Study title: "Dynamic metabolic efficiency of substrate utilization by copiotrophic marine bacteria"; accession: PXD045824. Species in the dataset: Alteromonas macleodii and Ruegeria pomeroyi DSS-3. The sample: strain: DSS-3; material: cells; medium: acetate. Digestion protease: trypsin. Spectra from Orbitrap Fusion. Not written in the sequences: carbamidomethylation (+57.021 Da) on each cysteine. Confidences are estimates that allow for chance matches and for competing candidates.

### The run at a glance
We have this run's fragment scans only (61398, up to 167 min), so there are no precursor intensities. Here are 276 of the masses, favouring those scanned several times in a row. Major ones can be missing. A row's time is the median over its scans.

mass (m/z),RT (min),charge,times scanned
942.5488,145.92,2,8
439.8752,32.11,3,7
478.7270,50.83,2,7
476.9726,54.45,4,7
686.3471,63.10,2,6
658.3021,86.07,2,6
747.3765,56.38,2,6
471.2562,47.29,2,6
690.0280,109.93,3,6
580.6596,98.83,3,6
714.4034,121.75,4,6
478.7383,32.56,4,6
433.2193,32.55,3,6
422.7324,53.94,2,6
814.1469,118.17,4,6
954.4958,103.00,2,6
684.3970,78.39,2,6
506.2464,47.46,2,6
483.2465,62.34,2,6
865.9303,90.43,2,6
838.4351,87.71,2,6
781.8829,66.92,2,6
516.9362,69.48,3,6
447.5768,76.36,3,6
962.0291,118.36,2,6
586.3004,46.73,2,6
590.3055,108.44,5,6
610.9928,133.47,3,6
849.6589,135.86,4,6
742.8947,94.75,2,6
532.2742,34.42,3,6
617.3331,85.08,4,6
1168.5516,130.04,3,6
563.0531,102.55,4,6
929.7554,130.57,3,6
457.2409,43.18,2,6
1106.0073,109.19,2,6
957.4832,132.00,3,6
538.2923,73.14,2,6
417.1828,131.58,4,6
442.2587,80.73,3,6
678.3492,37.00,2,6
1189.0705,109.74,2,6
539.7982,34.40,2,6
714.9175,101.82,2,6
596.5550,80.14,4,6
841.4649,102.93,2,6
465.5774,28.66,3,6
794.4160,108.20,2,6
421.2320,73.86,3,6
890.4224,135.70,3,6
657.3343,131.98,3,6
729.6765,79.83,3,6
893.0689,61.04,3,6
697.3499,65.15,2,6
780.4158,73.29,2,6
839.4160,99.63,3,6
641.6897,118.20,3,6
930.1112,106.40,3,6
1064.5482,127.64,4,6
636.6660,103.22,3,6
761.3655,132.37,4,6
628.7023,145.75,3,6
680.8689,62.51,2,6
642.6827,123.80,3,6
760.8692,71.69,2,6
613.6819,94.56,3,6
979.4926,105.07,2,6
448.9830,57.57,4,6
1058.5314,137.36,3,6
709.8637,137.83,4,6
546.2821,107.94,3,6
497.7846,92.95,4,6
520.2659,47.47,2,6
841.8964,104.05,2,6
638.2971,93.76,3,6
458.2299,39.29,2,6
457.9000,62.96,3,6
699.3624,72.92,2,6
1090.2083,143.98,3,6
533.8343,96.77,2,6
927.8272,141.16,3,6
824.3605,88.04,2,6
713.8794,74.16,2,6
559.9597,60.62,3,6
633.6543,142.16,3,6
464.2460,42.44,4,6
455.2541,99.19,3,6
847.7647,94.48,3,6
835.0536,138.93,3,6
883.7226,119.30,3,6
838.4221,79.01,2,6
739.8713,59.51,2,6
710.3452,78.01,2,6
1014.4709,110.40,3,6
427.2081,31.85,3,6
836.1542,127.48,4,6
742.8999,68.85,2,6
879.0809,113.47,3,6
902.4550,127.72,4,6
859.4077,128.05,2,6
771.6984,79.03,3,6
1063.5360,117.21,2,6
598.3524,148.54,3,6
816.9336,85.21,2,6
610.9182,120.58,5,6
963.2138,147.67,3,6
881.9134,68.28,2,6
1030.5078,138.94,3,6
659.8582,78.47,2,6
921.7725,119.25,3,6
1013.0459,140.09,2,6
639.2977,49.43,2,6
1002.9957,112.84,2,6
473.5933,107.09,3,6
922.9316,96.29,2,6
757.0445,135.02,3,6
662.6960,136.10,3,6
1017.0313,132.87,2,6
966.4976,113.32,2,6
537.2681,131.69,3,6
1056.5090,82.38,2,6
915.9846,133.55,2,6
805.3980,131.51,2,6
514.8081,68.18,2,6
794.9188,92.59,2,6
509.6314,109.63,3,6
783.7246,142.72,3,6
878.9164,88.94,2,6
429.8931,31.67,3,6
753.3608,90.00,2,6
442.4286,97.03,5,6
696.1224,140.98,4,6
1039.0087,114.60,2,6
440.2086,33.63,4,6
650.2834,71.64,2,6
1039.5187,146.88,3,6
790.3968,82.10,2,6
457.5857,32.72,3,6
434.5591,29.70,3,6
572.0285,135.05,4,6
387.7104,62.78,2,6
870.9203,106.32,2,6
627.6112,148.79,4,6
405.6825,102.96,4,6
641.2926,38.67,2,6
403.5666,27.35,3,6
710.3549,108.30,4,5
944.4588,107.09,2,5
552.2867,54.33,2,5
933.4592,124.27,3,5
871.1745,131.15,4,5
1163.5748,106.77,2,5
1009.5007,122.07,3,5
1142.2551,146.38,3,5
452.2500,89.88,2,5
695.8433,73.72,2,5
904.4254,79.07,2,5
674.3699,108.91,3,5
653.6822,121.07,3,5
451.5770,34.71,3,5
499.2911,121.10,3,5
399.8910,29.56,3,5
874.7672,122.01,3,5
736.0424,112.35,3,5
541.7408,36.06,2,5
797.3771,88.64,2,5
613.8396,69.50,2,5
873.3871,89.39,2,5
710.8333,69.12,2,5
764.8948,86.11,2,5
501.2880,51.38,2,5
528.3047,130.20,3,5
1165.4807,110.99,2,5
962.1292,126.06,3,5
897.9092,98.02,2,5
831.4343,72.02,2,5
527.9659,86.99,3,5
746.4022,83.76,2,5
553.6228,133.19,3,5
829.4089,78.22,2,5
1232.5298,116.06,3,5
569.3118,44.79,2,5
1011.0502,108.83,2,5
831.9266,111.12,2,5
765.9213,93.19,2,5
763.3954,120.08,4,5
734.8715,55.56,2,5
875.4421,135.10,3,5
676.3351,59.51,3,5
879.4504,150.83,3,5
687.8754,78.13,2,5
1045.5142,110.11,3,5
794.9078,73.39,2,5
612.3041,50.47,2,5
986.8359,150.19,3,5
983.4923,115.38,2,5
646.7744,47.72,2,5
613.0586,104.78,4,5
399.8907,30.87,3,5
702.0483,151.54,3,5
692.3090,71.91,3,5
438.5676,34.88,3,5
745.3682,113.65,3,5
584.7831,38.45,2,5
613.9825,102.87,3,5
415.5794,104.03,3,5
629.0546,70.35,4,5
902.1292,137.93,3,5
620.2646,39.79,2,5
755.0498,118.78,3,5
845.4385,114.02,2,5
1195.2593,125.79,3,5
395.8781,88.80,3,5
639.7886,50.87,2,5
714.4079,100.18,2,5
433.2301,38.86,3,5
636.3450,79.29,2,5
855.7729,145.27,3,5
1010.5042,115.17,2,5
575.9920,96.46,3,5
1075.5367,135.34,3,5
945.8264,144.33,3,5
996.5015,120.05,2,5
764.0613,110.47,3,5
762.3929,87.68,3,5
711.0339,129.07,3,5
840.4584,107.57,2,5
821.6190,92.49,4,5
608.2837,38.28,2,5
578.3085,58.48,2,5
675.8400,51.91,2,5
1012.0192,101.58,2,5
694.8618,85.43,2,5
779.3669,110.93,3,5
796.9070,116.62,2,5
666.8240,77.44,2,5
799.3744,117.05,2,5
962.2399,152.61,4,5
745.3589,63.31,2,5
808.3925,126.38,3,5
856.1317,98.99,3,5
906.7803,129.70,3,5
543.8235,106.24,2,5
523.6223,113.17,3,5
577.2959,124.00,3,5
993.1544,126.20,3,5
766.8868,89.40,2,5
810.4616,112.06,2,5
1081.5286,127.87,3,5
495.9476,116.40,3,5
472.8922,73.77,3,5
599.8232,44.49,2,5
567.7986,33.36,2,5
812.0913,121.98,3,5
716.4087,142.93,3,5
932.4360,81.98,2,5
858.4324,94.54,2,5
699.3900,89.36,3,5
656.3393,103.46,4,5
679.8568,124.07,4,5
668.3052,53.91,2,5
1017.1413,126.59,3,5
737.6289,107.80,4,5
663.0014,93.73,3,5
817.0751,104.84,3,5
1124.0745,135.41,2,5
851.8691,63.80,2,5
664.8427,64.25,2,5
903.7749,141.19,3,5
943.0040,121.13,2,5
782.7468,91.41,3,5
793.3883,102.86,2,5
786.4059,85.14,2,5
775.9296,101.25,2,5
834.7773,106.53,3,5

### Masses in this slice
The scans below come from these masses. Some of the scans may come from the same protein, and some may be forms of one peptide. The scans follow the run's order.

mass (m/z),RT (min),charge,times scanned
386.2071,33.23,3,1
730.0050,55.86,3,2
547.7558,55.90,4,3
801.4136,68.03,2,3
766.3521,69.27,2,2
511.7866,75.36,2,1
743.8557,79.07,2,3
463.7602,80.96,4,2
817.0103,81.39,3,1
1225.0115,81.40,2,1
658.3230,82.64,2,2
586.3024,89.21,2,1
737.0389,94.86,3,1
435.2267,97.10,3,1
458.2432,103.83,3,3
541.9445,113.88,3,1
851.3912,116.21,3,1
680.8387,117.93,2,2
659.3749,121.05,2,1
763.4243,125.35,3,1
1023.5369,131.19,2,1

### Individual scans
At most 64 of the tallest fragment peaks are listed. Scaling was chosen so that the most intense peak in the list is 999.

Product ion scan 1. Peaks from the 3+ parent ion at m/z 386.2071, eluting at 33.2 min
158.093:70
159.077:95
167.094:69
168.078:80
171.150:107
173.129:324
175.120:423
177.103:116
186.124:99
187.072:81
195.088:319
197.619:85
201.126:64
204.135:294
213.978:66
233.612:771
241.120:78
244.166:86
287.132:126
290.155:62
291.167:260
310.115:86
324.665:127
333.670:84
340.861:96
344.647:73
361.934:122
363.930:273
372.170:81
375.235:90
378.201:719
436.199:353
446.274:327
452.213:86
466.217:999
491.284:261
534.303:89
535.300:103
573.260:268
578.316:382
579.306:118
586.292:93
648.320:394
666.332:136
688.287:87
Marked peaks: 204.135 y2 +GK, 291.167 y3 +S, 378.201 y4 +S, 491.284 y5 +I, 578.316 y6 +S, 466.217 b4, 233.612 b4 2+, 579.306 b5 +L, 290.155 b5 2+, 666.332 b6 +S, 333.670 b6 2+, 186.124 y2-H2O, 167.094 b3-H2O 2+, 648.320 b6-H2O, 324.665 b6-H2O 2+, 173.129 internal LS-CO, 195.088 internal HG, 201.126 internal LS, 310.115 internal HGD
Peptide: RHGDLSISSGK (99%)

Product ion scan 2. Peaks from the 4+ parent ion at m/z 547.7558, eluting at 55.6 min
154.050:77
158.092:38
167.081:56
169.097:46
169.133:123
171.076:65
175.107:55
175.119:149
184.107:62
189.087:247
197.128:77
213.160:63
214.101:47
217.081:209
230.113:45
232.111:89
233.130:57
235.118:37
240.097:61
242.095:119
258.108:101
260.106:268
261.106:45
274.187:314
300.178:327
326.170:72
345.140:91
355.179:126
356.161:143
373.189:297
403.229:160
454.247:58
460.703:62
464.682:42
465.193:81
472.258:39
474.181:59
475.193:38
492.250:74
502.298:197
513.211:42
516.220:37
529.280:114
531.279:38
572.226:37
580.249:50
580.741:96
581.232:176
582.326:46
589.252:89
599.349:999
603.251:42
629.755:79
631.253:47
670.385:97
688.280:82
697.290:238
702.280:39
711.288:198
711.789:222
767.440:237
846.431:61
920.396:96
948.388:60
Marked peaks: 175.119 y1 +R, 274.187 y2 +V, 403.229 y3 +E, 502.298 y4 +V, 599.349 y5 +P, 300.178 y5 2+, 670.385 y6 +A, 767.440 y7 +P, 217.081 b2 +SE, 345.140 b3 +Q, 474.181 b4 +E, 581.232 b11 2+, 629.755 b12 2+ +P, 711.288 b13 2+ +Y, 158.092 y1-NH3, 582.326 y5-NH3, 572.226 b11-H2O 2+, 702.280 b13-H2O 2+, 189.087 a2, 169.097 internal PA, 169.133 internal PV-CO, 197.128 internal PV, 230.113 internal EQ-CO, 235.118 internal PH, 240.097 internal EQ-H2O, 258.108 internal EQ, 326.170 internal PVE, 631.253 internal PHSGHD, 711.789 b13 2+ iso1
Peptide: SEQEPHSGHDGPYPAPVEVR (99%)

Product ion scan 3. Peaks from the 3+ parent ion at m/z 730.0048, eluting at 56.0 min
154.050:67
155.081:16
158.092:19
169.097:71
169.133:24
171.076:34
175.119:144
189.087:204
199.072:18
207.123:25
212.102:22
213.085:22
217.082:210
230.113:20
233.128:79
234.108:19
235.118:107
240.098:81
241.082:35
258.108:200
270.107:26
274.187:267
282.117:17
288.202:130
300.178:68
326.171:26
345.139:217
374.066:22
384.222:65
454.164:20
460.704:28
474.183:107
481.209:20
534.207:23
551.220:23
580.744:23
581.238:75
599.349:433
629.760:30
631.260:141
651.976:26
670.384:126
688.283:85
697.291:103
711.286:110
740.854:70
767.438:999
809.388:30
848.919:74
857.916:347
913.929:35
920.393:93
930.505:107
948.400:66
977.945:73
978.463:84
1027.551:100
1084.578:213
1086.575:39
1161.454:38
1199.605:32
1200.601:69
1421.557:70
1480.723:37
The same neutral mass as scan 2, in a different charge state and at about the same time. Recurring here: that scan's b12 2+, b13 2+, y1, y2, y5, y5 2+, y6 and y7.
Marked peaks: 175.119 y1 +R, 274.187 y2 +V, 599.349 y5 +PVE, 300.178 y5 2+, 670.384 y6 +A, 767.438 y7 +P, 384.222 y7 2+, 930.505 y8 +Y, 1027.551 y9 +P, 1084.578 y10 +G, 1199.605 y11 +D, 1480.723 y14 +SGH, 740.854 y14 2+, 809.388 y15 2+ +H, 857.916 y16 2+ +P, 217.082 b2 +SE, 345.139 b3 +Q, 474.183 b4 +E, 1161.454 b11, 581.238 b11 2+, 629.760 b12 2+ +P, 1421.557 b13 +Y, 711.286 b13 2+, 158.092 y1-NH3, 848.919 y16-H2O 2+, 913.929 y17-NH3 2+, 977.945 y18-NH3 2+, 199.072 b2-H2O, 189.087 a2, 155.081 internal GP, 169.097 internal PA, 207.123 internal PH-CO, 230.113 internal EQ-CO, 235.118 internal PH, 240.098 internal EQ-H2O, 258.108 internal EQ, 270.107 internal DGP, 282.117 internal HSG, 326.171 internal PVE, 631.260 internal PHSGHD
Peptide: SEQEPHSGHDGPYPAPVEVR (99%)

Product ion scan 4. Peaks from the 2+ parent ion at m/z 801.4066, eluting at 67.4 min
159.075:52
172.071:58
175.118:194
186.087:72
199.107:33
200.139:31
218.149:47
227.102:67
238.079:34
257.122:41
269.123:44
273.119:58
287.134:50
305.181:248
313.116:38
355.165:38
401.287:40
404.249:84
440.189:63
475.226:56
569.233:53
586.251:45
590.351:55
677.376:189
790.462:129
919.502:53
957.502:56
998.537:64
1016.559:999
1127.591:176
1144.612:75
Marked peaks: 218.149 y2 +AK, 305.181 y3 +S, 404.249 y4 +V, 590.351 y6 +SV, 677.376 y7 +S, 790.462 y8 +L, 919.502 y9 +E, 1016.559 y10 +P, 1144.612 y11 +Q, 172.071 b2 +NG, 273.119 b3 +T, 586.251 b6 +GQQ, 200.139 y2-H2O, 998.537 y10-H2O, 1127.591 y11-NH3, 313.116 b4-NH3, 440.189 b5-H2O, 569.233 b6-NH3, 159.075 internal GT, 186.087 internal GQ, 199.107 internal PE-CO, 227.102 internal PE, 257.122 internal QQ, 269.123 internal TGQ-H2O, 287.134 internal TGQ
Peptide: NGTGQQPELSSVVSAK (99%)

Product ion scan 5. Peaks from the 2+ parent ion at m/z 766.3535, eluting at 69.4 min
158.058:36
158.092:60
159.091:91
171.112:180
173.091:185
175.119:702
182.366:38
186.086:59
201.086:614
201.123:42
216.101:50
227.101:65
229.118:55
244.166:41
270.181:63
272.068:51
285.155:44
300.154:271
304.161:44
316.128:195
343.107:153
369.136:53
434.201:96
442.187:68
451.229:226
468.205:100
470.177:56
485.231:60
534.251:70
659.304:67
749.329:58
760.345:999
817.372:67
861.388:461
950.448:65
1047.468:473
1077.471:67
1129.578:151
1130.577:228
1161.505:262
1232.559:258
Marked peaks: 175.119 y1 +R, 304.161 y2 +E, 534.251 y4 +ET, 760.345 y6 +PE, 861.388 y7 +T, 1047.468 y8 +W, 1161.505 y9 +N, 1232.559 y10 +A, 201.086 b2 +AE, 300.154 b3 +V, 485.231 b5 +AN, 158.092 y1-NH3, 468.205 b5-NH3, 173.091 a2, 171.112 internal VA, 186.086 internal AN, 201.123 internal EV-CO, 227.101 internal PE, 229.118 internal EV, 285.155 internal VAN, 159.091 immonium W
Peptide: AEVANWTPEETER (99%)

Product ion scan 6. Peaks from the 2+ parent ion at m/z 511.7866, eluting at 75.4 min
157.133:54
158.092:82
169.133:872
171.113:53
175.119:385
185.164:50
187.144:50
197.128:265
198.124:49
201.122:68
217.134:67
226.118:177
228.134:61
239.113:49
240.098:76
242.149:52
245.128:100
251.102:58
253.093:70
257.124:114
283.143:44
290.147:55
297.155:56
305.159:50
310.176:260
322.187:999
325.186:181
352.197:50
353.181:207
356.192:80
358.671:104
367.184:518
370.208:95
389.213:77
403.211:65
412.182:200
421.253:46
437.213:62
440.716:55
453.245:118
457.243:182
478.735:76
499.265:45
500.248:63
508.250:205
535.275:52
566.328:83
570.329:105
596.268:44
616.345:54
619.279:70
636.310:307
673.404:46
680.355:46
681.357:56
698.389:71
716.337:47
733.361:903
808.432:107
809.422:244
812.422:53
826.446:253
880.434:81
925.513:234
Marked peaks: 310.176 y2 +YK, 457.243 y3 +F, 570.329 y4 +L, 698.389 y5 +Q, 826.446 y6 +Q, 925.513 y7 +V, 197.128 b2 +PV, 325.186 b3 +Q, 453.245 b4 +Q, 566.328 b5 +L, 681.357 y5-NH3, 809.422 y6-NH3, 169.133 a2, 356.192 internal VQQ, 370.208 internal QQL
Peptide: PVQQLFYK (99%)
Probable second peptide in the scan: AAFPQADFR/2 at m/z 511.76, with 175.119 y1, 290.147 b3, 322.187 y2, 437.213 y3, 508.250 y4, 636.310 y5, 733.361 y6, 880.434 y7

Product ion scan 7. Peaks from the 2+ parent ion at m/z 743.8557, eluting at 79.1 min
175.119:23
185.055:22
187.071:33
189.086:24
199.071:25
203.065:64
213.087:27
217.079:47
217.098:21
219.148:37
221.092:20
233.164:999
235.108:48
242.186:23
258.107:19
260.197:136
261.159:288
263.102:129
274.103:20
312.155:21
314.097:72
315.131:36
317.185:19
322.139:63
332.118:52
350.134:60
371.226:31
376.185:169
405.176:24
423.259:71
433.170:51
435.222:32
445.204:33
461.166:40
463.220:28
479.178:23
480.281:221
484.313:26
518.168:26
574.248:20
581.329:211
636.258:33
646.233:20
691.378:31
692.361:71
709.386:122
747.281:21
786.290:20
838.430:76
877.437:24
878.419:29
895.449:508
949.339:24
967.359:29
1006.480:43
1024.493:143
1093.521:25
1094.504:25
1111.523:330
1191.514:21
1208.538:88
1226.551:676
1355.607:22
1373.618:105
Marked peaks: 260.197 y2 +LK, 423.259 y3 +Y, 480.281 y4 +G, 581.329 y5 +T, 709.386 y6 +Q, 838.430 y7 +E, 895.449 y8 +G, 1024.493 y9 +E, 1111.523 y10 +S, 1226.551 y11 +D, 1373.618 y12 +F, 261.159 b2 +LF, 376.185 b3 +D, 463.220 b4 +S, 242.186 y2-H2O, 691.378 y6-H2O, 692.361 y6-NH3, 877.437 y8-H2O, 878.419 y8-NH3, 1006.480 y9-H2O, 1093.521 y10-H2O, 1094.504 y10-NH3, 1208.538 y11-H2O, 1355.607 y12-H2O, 445.204 b4-H2O, 574.248 b5-H2O, 233.164 a2, 435.222 a4, 185.055 internal DS-H2O, 187.071 internal EG, 189.086 internal SE-CO, 199.071 internal SE-H2O, 203.065 internal DS, 217.079 internal SE, 221.092 internal GY, 235.108 internal FD-CO, 258.107 internal EQ, 263.102 internal FD, 274.103 internal SEG, 315.131 internal GEQ, 322.139 internal TGY, 350.134 internal FDS, 479.178 internal FDSE
Peptide: LFDSEGEQTGYLK (99%)

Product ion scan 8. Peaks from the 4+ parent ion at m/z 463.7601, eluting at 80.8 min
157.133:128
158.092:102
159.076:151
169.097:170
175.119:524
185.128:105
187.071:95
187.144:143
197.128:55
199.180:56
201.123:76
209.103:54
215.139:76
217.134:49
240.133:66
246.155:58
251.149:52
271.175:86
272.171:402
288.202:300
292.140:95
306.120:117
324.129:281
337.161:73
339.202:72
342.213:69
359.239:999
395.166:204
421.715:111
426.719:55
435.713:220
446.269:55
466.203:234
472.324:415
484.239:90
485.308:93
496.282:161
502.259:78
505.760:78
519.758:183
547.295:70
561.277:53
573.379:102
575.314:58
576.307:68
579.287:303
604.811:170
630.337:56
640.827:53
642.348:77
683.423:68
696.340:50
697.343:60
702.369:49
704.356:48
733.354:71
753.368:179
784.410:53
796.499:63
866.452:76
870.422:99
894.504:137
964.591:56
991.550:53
Marked peaks: 175.119 y1 +R, 288.202 y2 +L, 359.239 y3 +A, 472.324 y4 +L, 187.071 b2 +AD, 324.129 b3 +H, 395.166 b4 +A, 466.203 b5 +A, 579.287 b6 +L, 733.354 b8 +PG, 870.422 b9 +H, 435.713 b9 2+, 484.239 b10 2+ +P, 519.758 b11 2+ +A, 604.811 b13 2+ +IG, 158.092 y1-NH3, 271.175 y2-NH3, 342.213 y3-NH3, 683.423 y7-H2O, 796.499 y8-H2O, 964.591 y10-H2O, 306.120 b3-H2O, 561.277 b6-H2O, 159.076 a2, 157.133 internal AL-CO, 169.097 internal PA, 185.128 internal AL, 187.144 internal TL-CO, 197.128 internal TL-H2O, 209.103 internal HA, 215.139 internal TL, 292.140 internal PGH, 339.202 internal ALPG
Peptide: ADHAALPGHPAIGATLALR (99%)

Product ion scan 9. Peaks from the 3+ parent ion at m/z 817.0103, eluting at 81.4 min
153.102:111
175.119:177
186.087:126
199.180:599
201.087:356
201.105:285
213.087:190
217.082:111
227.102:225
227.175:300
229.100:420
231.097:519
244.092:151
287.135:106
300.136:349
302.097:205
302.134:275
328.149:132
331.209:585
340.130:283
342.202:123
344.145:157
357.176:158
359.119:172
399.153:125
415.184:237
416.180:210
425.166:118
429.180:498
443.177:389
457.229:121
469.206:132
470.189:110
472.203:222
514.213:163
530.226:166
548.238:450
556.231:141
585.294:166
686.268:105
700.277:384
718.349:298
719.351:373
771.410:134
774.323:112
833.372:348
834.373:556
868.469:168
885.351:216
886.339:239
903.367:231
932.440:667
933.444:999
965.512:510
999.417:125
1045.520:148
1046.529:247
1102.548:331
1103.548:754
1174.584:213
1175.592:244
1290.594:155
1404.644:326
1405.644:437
Marked peaks: 548.238 y5, 186.087 b2 +AN, 287.135 b3 +T, 416.180 b4 +E, 774.323 b8, 903.367 b9 +E, 231.097 y2-H2O, 302.134 y3-H2O, 530.226 y5-H2O, 399.153 b4-NH3, 469.206 b5-H2O, 470.189 b5-NH3, 556.231 b6-H2O, 686.268 b7-NH3, 885.351 b9-H2O, 886.339 b9-NH3
Peptide: ANTEASEAEPETDAADVAEPMAET (90%)

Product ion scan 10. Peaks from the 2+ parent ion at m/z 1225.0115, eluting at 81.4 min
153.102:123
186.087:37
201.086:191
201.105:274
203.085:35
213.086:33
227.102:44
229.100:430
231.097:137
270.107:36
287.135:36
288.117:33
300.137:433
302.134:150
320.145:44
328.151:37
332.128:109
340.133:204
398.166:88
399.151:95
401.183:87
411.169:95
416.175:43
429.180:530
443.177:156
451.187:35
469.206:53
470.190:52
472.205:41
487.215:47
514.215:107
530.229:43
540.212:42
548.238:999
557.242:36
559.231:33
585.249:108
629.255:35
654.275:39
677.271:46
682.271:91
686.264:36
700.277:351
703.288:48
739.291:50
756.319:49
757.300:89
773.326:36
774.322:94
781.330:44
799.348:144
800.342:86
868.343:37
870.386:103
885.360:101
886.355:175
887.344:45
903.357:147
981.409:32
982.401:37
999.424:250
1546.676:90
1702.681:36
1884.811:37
The same neutral mass as scan 9, at another charge and at about the same time. Recurring here: scan 9's b2, b3, b4, b8, b9 and y5.
Marked peaks: 320.145 y3 +AET, 451.187 y4 +M, 548.238 y5 +P, 677.271 y6 +E, 1546.676 y15, 186.087 b2 +AN, 287.135 b3 +T, 416.175 b4 +E, 487.215 b5 +A, 703.288 b7 +SE, 774.322 b8 +A, 903.357 b9 +E, 231.097 y2-H2O, 302.134 y3-H2O, 530.229 y5-H2O, 270.107 b3-NH3, 398.166 b4-H2O, 399.151 b4-NH3, 469.206 b5-H2O, 470.190 b5-NH3, 686.264 b7-NH3, 756.319 b8-H2O, 757.300 b8-NH3, 885.360 b9-H2O, 886.355 b9-NH3, 982.401 b10-H2O, 288.117 internal EAS, 300.137 internal PMA, 328.151 internal PET, 332.128 internal MAE, 429.180 internal AEPM, 443.177 internal PETD, 514.215 internal PETDA, 585.249 internal PETDAA
Peptide: ANTEASEAEPETDAADVAEPMAET (85%) / anything else (15%)

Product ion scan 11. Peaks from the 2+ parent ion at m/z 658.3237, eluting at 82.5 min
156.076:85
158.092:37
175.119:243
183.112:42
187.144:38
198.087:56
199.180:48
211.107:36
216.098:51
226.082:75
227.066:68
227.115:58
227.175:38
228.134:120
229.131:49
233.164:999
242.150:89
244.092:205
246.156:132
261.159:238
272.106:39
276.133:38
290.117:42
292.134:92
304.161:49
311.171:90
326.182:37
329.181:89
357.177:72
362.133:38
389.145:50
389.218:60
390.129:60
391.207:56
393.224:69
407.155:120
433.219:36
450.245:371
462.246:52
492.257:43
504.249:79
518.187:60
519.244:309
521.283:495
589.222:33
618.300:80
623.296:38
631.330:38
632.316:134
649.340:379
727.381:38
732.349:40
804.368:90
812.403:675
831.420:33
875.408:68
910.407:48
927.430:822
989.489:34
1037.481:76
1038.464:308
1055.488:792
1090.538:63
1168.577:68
Marked peaks: 175.119 y1 +R, 246.156 y2 +A, 393.224 y3 +F, 450.245 y4 +G, 521.283 y5 +A, 649.340 y6 +Q, 812.403 y7 +Y, 927.430 y8 +D, 1055.488 y9 +Q, 1168.577 y10 +L, 261.159 b2 +FL, 389.218 b3 +Q, 504.249 b4 +D, 158.092 y1-NH3, 229.131 y2-NH3, 433.219 y4-NH3, 632.316 y6-NH3, 910.407 y8-NH3, 1037.481 y9-H2O, 1038.464 y9-NH3, 519.244 y9-H2O 2+, 233.164 a2, 216.098 internal QD-CO, 242.150 internal LQ, 244.092 internal QD, 276.133 internal AGF, 357.177 internal LQD, 407.155 internal QDY
Peptide: FLQDYQAGFAR (99%)

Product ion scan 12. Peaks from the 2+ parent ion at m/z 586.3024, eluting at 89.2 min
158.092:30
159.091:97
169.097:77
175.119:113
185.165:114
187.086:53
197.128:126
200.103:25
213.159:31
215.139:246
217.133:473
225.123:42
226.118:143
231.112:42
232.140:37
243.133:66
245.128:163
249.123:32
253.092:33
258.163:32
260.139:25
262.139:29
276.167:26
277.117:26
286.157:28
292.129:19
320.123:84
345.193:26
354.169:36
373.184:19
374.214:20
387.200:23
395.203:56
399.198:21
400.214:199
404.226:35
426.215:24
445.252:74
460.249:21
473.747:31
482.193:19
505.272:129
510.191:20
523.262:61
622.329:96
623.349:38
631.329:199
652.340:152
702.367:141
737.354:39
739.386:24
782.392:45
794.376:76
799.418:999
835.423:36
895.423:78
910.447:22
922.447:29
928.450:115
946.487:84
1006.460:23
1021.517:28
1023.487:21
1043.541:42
Marked peaks: 175.119 y1 +R, 374.214 y3 +QA, 445.252 y4 +A, 631.329 y5 +W, 702.367 y6 +A, 799.418 y7 +P, 400.214 y7 2+, 946.487 y8 +F, 473.747 y8 2+, 1043.541 y9 +P, 226.118 b3 +GAP, 373.184 b4 +F, 158.092 y1-NH3, 782.392 y7-NH3, 523.262 b6-H2O, 345.193 a4, 169.097 internal AP, 200.103 internal AQ, 217.133 internal PF-CO, 245.128 internal PF, 426.215 internal PAWA, 159.091 immonium W
Peptide: GAPFPAWAQAR (99%)

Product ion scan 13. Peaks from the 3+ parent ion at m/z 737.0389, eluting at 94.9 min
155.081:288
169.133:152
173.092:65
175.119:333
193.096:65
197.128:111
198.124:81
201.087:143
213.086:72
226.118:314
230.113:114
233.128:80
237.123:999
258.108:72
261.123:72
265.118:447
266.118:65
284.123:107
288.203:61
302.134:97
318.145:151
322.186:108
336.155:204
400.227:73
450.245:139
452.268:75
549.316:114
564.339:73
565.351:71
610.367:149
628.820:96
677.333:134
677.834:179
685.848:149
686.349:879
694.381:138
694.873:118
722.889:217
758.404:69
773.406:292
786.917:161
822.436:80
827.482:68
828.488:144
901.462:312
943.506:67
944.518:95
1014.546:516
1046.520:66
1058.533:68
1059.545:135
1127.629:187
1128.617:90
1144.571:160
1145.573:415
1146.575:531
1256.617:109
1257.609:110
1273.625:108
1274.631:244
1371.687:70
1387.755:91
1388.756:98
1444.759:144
Marked peaks: 175.119 y1 +R, 322.186 y2 +F, 450.245 y3 +Q, 549.316 y4 +V, 773.406 y6 +SH, 901.462 y7 +Q, 1014.546 y8 +L, 1127.629 y9 +I, 1387.755 y11 +PY, 694.381 y11 2+, 1444.759 y12 +G, 722.889 y12 2+, 758.404 y13 2+ +A, 786.917 y14 2+ +G, 822.436 y15 2+ +A, 265.118 b2 +TY, 336.155 b3 +A, 318.145 b3-H2O, 237.123 a2, 155.081 internal GP, 173.092 internal TA, 201.087 internal AE, 226.118 internal AGP, 230.113 internal TAG, 233.128 internal PY-CO, 261.123 internal PY, 284.123 internal AET-H2O, 302.134 internal AET, 1388.756 y11 iso1
Peptide: TYAETAGAGPYILQSHVQFR (99%)

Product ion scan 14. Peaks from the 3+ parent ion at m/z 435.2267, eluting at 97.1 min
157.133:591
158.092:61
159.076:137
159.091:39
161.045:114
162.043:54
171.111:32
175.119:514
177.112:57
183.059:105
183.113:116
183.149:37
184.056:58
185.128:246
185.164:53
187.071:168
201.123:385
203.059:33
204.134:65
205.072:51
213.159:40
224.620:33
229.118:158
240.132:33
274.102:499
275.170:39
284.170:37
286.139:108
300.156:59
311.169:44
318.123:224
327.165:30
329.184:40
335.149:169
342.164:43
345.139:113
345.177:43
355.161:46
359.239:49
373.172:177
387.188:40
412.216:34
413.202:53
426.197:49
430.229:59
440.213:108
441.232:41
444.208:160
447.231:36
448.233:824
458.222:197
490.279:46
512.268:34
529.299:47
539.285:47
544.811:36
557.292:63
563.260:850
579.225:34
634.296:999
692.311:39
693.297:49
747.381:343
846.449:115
Marked peaks: 175.119 y1 +R, 335.149 y2 +C, 448.233 y3 +L, 224.620 y3 2+, 563.260 y4 +D, 634.296 y5 +A, 747.381 y6 +L, 846.449 y7 +V, 185.128 b2 +AL, 329.184 b4 +SG, 458.222 b5 +E, 557.292 b6 +V, 158.092 y1-NH3, 318.123 y2-NH3, 311.169 b4-H2O, 440.213 b5-H2O, 539.285 b6-H2O, 157.133 a2, 430.229 a5, 529.299 a6, 159.076 internal GE-CO, 183.113 internal LS-H2O, 185.164 internal VL-CO, 187.071 internal GE, 201.123 internal LS, 213.159 internal VL, 229.118 internal EV, 274.102 internal SGE, 286.139 internal GEV, 300.156 internal LAD, 373.172 internal SGEV, 387.188 internal LSGE
Peptide: ALSGEVLADLCR (99%)

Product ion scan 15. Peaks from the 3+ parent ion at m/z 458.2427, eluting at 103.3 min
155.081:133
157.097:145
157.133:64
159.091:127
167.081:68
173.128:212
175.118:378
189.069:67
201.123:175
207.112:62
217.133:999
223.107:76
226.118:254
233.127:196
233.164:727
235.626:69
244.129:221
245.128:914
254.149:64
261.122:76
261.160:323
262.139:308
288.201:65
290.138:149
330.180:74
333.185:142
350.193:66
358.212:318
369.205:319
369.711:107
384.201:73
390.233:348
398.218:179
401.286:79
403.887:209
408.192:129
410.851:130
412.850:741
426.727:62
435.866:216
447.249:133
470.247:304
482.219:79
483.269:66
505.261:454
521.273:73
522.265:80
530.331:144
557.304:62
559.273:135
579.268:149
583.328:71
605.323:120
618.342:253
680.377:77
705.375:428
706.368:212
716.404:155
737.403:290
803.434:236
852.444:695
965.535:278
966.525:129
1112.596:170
Marked peaks: 262.139 y2 +DK, 390.233 y3 +K, 505.261 y4 +D, 618.342 y5 +L, 705.375 y6 +S, 852.444 y7 +F, 426.727 y7 2+, 965.535 y8 +I, 483.269 y8 2+, 1112.596 y9 +F, 605.323 y10 2+ +P, 403.887 y10 3+, 261.122 b2 +YP, 408.192 b3 +F, 521.273 b4 +I, 244.129 y2-H2O, 233.127 a2, 358.212 internal PFI
Peptide: YPFIFSLDKDK (99%)

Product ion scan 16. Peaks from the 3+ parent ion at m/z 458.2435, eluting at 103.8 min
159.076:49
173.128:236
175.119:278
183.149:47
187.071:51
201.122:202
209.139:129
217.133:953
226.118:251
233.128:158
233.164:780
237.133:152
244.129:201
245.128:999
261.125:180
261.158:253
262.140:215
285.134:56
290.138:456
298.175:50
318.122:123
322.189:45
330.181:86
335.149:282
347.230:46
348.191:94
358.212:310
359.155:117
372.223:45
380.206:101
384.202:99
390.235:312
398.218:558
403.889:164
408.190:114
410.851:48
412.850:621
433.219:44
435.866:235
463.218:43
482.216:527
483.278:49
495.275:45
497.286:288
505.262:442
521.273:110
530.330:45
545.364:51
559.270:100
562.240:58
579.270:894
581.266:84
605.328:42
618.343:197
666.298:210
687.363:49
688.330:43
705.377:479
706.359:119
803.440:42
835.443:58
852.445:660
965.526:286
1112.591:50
The same precursor as scan 15. Recurring here: scan 15's y4, y5, y6, y7, y8, y9, y10 2+ and y10 3+.
Marked peaks: 262.140 y2 +DK, 390.235 y3 +K, 505.262 y4 +D, 618.343 y5 +L, 705.377 y6 +S, 852.445 y7 +F, 965.526 y8 +I, 1112.591 y9 +F, 605.328 y10 2+ +P, 403.889 y10 3+, 261.125 b2 +YP, 408.190 b3 +F, 521.273 b4 +I, 244.129 y2-H2O, 372.223 y3-H2O, 687.363 y6-H2O, 233.128 a2, 330.181 internal IFS-H2O, 348.191 internal IFS, 358.212 internal PFI, 359.155 internal DKD, 463.218 internal FSLD
Peptide: YPFIFSLDKDK (99%)

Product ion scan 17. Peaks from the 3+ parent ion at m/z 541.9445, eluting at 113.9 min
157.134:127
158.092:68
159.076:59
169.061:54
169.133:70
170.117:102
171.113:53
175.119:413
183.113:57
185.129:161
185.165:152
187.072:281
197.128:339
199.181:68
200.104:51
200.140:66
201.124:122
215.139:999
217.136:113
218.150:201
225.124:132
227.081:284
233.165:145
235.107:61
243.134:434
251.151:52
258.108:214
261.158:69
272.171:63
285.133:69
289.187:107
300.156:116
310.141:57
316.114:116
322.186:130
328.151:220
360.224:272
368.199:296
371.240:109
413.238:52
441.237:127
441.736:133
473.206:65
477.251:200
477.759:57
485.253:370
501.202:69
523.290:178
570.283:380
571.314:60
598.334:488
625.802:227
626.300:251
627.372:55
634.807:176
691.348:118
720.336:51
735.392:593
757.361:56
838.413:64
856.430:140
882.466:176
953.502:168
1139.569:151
Marked peaks: 175.119 y1 +R, 322.186 y2 +F, 598.334 y4 +LY, 735.392 y5 +H, 368.199 y5 2+, 882.466 y6 +F, 441.736 y6 2+, 953.502 y7 +A, 477.251 y7 2+, 634.807 y10 2+ +EGE, 691.348 y11 2+ +L, 243.134 b2 +EL, 485.253 b4 +LE, 1139.569 b10, 570.283 b10 2+, 158.092 y1-NH3, 625.802 y10-H2O 2+, 626.300 y10-NH3 2+, 225.124 b2-H2O, 215.139 a2, 159.076 internal EG-CO, 169.061 internal EG-H2O, 187.072 internal EG, 251.151 internal HL, 258.108 internal GEA, 285.133 internal FH, 300.156 internal LEG, 316.114 internal EGE, 413.238 internal LLEG
Peptide: ELLEGEAFHLYFR (99%)

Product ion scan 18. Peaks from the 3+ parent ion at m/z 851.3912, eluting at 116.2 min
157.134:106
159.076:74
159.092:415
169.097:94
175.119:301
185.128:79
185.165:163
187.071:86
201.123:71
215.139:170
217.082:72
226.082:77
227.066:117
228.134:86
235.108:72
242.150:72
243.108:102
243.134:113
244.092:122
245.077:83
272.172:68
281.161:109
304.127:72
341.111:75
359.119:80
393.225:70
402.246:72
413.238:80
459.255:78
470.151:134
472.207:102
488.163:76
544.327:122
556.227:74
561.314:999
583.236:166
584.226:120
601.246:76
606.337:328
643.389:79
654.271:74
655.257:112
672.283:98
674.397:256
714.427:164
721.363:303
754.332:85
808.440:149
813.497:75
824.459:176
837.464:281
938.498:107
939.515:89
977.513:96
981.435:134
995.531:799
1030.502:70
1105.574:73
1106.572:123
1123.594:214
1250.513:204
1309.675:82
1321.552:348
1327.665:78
Marked peaks: 175.119 y1 +R, 393.225 y3 +FA, 561.314 y5 +PA, 281.161 y5 2+, 674.397 y6 +I, 837.464 y7 +Y, 995.531 y9 +GT, 1123.594 y10 +Q, 1309.675 y11 +W, 245.077 b2 +ED, 488.163 b4 +EN, 601.246 b5 +L, 672.283 b6 +A, 977.513 y9-H2O, 1105.574 y10-H2O, 1106.572 y10-NH3, 227.066 b2-H2O, 470.151 b4-H2O, 583.236 b5-H2O, 584.226 b5-NH3, 654.271 b6-H2O, 655.257 b6-NH3, 754.332 b7-NH3, 217.082 a2, 157.134 internal LA-CO, 159.076 internal GT, 169.097 internal PA, 185.128 internal LA, 187.071 internal DA, 226.082 internal EN-H2O, 228.134 internal NL, 244.092 internal EN, 341.111 internal DEN-H2O, 359.119 internal DEN, 472.207 internal DENL, 159.092 immonium W
Peptide: EDENLAVDADGNWQGTYIPAFAR (98%)

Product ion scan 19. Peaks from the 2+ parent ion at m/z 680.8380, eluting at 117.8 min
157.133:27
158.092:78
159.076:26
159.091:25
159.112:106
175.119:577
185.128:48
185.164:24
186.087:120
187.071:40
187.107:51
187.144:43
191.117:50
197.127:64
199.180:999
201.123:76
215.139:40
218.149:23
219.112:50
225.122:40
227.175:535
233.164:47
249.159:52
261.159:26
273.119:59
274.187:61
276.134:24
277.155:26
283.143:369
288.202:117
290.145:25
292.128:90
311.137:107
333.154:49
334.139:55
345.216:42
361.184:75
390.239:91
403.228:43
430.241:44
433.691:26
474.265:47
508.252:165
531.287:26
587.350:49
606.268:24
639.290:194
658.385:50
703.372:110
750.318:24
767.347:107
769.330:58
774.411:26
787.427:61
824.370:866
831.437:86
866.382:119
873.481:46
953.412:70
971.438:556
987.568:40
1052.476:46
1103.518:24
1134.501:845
Marked peaks: 175.119 y1 +R, 290.145 y2 +D, 361.184 y3 +A, 508.252 y4 +F, 639.290 y5 +M, 767.347 y6 +Q, 824.370 y7 +G, 971.438 y8 +F, 1134.501 y9 +Y, 227.175 b2 +LI, 390.239 b3 +Y, 158.092 y1-NH3, 273.119 y2-NH3, 750.318 y6-NH3, 199.180 a2, 159.076 internal AD-CO, 186.087 internal GQ, 187.071 internal AD, 191.117 internal FA-CO, 219.112 internal FA, 249.159 internal IY-CO, 277.155 internal IY, 283.143 internal YF-CO, 311.137 internal YF, 333.154 internal FGQ, 334.139 internal FAD
Peptide: LIYFGQMFADR (99%)

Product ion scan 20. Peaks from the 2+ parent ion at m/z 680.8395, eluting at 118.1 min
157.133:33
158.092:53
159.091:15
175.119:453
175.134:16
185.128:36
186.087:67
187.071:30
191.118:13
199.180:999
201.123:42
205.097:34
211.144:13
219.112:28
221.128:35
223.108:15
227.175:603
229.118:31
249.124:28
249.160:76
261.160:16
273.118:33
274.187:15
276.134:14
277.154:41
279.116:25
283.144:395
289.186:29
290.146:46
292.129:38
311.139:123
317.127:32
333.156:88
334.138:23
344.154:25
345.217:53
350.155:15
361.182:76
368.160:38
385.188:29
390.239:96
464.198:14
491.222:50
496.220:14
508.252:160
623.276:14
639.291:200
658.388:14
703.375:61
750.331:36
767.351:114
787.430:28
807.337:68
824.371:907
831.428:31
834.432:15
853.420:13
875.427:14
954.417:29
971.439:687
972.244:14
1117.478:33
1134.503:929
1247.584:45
The same precursor as scan 19 and at about the same time. Recurring here: that scan's y2, y3, y4, y5, y6, y7, y8 and y9.
Marked peaks: 175.119 y1 +R, 290.146 y2 +D, 361.182 y3 +A, 508.252 y4 +F, 639.291 y5 +M, 767.351 y6 +Q, 824.371 y7 +G, 971.439 y8 +F, 1134.503 y9 +Y, 1247.584 y10 +I, 227.175 b2 +LI, 390.239 b3 +Y, 853.420 b7, 158.092 y1-NH3, 273.118 y2-NH3, 344.154 y3-NH3, 491.222 y4-NH3, 750.331 y6-NH3, 807.337 y7-NH3, 954.417 y8-NH3, 1117.478 y9-NH3, 199.180 a2, 186.087 internal GQ, 187.071 internal AD, 191.118 internal FA-CO, 205.097 internal FG, 219.112 internal FA, 249.160 internal IY-CO, 277.154 internal IY, 279.116 internal MF, 283.144 internal YF-CO, 311.139 internal YF, 317.127 internal GQM, 333.156 internal FGQ, 334.138 internal FAD, 350.155 internal MFA, 368.160 internal YFG, 464.198 internal FGQM, 496.220 internal YFGQ
Peptide: LIYFGQMFADR (99%)

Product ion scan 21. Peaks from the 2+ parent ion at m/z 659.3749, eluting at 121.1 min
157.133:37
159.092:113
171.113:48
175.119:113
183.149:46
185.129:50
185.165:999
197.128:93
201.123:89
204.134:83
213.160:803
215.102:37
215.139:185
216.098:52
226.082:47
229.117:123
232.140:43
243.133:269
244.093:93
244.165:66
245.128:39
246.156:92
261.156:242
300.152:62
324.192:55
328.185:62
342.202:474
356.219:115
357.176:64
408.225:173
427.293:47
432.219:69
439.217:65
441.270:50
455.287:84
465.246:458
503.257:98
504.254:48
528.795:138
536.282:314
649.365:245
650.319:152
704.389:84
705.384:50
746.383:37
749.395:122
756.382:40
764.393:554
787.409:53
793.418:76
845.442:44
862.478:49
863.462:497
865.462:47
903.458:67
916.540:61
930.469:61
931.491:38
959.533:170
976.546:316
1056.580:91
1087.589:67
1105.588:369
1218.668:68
Marked peaks: 204.134 y2 +GK, 261.156 y3 +G, 408.225 y4 +F, 465.246 y5 +G, 536.282 y6 +A, 649.365 y7 +L, 764.393 y8 +D, 863.462 y9 +V, 976.546 y10 +L, 1105.588 y11 +E, 1218.668 y12 +L, 213.160 b2 +VL, 342.202 b3 +E, 455.287 b4 +L, 746.383 y8-H2O, 324.192 b3-H2O, 185.165 a2, 427.293 a4, 157.133 internal LA-CO, 185.129 internal LA, 201.123 internal DL-CO, 215.102 internal VD, 215.139 internal LE-CO, 229.117 internal DL, 243.133 internal LE, 328.185 internal LVD, 356.219 internal LEL, 357.176 internal DLAG, 441.270 internal LVDL
Peptide: VLELVDLAGFGGK (99%)

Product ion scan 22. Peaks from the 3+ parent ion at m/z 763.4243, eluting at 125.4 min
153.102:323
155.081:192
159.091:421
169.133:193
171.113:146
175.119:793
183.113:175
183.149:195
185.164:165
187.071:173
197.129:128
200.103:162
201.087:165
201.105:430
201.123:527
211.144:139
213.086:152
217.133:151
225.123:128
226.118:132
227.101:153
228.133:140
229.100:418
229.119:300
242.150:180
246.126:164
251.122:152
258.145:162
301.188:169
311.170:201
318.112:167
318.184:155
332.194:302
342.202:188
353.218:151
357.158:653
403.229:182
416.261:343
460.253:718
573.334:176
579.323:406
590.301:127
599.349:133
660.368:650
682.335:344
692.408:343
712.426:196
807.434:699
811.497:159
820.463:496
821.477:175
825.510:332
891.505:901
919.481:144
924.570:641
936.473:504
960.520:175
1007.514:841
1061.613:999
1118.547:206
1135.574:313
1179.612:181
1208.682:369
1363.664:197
Marked peaks: 332.194 y3 +GQK, 403.229 y4 +A, 460.253 y5 +G, 573.334 y6 +L, 660.368 y7 +S, 807.434 y8 +F, 936.473 y9 +E, 1007.514 y10 +A, 1135.574 y11 +Q, 1363.664 y13 +PM, 682.335 y13 2+, 712.426 b6, 825.510 b7 +L, 924.570 b8 +V, 258.145 y2-NH3, 1118.547 y11-NH3, 353.218 b3-H2O, 242.150 internal LGA, 342.202 internal LDL, 357.158 internal PMQ
Peptide: LKELDLLVPMQAEFSLGAGQK as its M+1 isotope (90%)

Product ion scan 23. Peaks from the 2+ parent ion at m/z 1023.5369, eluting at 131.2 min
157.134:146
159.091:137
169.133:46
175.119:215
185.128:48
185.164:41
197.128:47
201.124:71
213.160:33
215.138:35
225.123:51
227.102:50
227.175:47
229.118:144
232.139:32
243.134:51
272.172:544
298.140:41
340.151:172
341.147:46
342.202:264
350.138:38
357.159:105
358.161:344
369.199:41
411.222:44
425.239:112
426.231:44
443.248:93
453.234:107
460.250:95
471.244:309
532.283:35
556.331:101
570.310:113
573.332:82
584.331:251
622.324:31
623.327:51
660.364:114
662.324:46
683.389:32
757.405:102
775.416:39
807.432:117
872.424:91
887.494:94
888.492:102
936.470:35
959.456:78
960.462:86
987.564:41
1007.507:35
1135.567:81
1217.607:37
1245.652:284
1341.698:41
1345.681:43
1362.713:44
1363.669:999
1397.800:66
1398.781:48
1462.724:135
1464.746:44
Marked peaks: 460.250 y5, 573.332 y6 +L, 660.364 y7 +S, 807.432 y8 +F, 936.470 y9 +E, 1007.507 y10 +A, 1135.567 y11 +Q, 1363.669 y13 +PM, 1462.724 y14 +V, 243.134 b2 +EL, 358.161 b3 +D, 471.244 b4 +L, 584.331 b5 +L, 683.389 b6 +V, 225.123 b2-H2O, 340.151 b3-H2O, 453.234 b4-H2O, 215.138 a2, 443.248 a4, 556.331 a5, 169.133 internal VP-CO, 185.164 internal LV-CO, 197.128 internal VP, 201.124 internal SL, 213.160 internal LV, 227.175 internal LL, 229.118 internal LD, 342.202 internal LDL, 357.159 internal PMQ
Peptide: ELDLLVPMQAEFSLGAGQK (90%)

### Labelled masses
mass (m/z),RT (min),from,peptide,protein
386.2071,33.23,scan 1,RHGDLSISSGK,"SapC protein, putative (Q5LPX9)"
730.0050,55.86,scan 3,SEQEPHSGHDGPYPAPVEVR,Thioesterase family protein (Q5LV66)
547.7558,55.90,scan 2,SEQEPHSGHDGPYPAPVEVR,Thioesterase family protein (Q5LV66)
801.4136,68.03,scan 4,NGTGQQPELSSVVSAK,"ABC transporter, ATP-binding protein (Q5LSI3)"
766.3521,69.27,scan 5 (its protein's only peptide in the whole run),AEVANWTPEETER,"Formate dehydrogenase, alpha subunit, putative (Q5LSH2) (rests on one peptide)"
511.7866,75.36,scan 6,PVQQLFYK,"SapC protein, putative (Q5LPX9)"
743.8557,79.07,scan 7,LFDSEGEQTGYLK,"SapC protein, putative (Q5LPX9)"
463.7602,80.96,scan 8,ADHAALPGHPAIGATLALR,Thioesterase family protein (Q5LV66)
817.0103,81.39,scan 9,ANTEASEAEPETDAADVAEPMAET,"SapC protein, putative (Q5LPX9)"
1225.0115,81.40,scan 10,ANTEASEAEPETDAADVAEPMAET,"SapC protein, putative (Q5LPX9)"
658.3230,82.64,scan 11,FLQDYQAGFAR,"SapC protein, putative (Q5LPX9)"
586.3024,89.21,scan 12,GAPFPAWAQAR,Thioesterase family protein (Q5LV66)
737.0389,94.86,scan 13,TYAETAGAGPYILQSHVQFR,Thioesterase family protein (Q5LV66)
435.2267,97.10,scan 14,ALSGEVLADLCR,"SapC protein, putative (Q5LPX9)"
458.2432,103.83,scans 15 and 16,YPFIFSLDKDK,"SapC protein, putative (Q5LPX9)"
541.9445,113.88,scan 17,ELLEGEAFHLYFR,Thioesterase family protein (Q5LV66)
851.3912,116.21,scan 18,EDENLAVDADGNWQGTYIPAFAR,"SapC protein, putative (Q5LPX9)"
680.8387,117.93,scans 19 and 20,LIYFGQMFADR,Thioesterase family protein (Q5LV66)
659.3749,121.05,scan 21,VLELVDLAGFGGK,"ABC transporter, ATP-binding protein (Q5LSI3)"
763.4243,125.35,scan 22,LKELDLLVPMQAEFSLGAGQK as its M+1 isotope,"SapC protein, putative (Q5LPX9)"
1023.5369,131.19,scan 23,ELDLLVPMQAEFSLGAGQK,"SapC protein, putative (Q5LPX9)"

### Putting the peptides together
- Scans 1, 6, 7, 9, 10, 11, 14, 15, 16, 18, 22 and 23: 10 peptides of SapC protein, putative (SPO2717, Q5LPX9). These scans cover residues 2-9, 18-28, 74-96, 98-108, 131-143, 148-158, 166-186, 202-213 and 237-260 of its 260 residues.
- Scans 2, 3, 8, 12, 13, 17, 19 and 20: 6 peptides of Thioesterase family protein (SPO0836, Q5LV66). These scans cover residues 2-21, 62-81, 83-95, 104-114, 136-146 and 152-170 of its 171 residues.
- Scans 4 and 21: 2 peptides of ABC transporter, ATP-binding protein (SPO1785, Q5LSI3). These scans cover residues 2-17 and 130-142 of its 267 residues.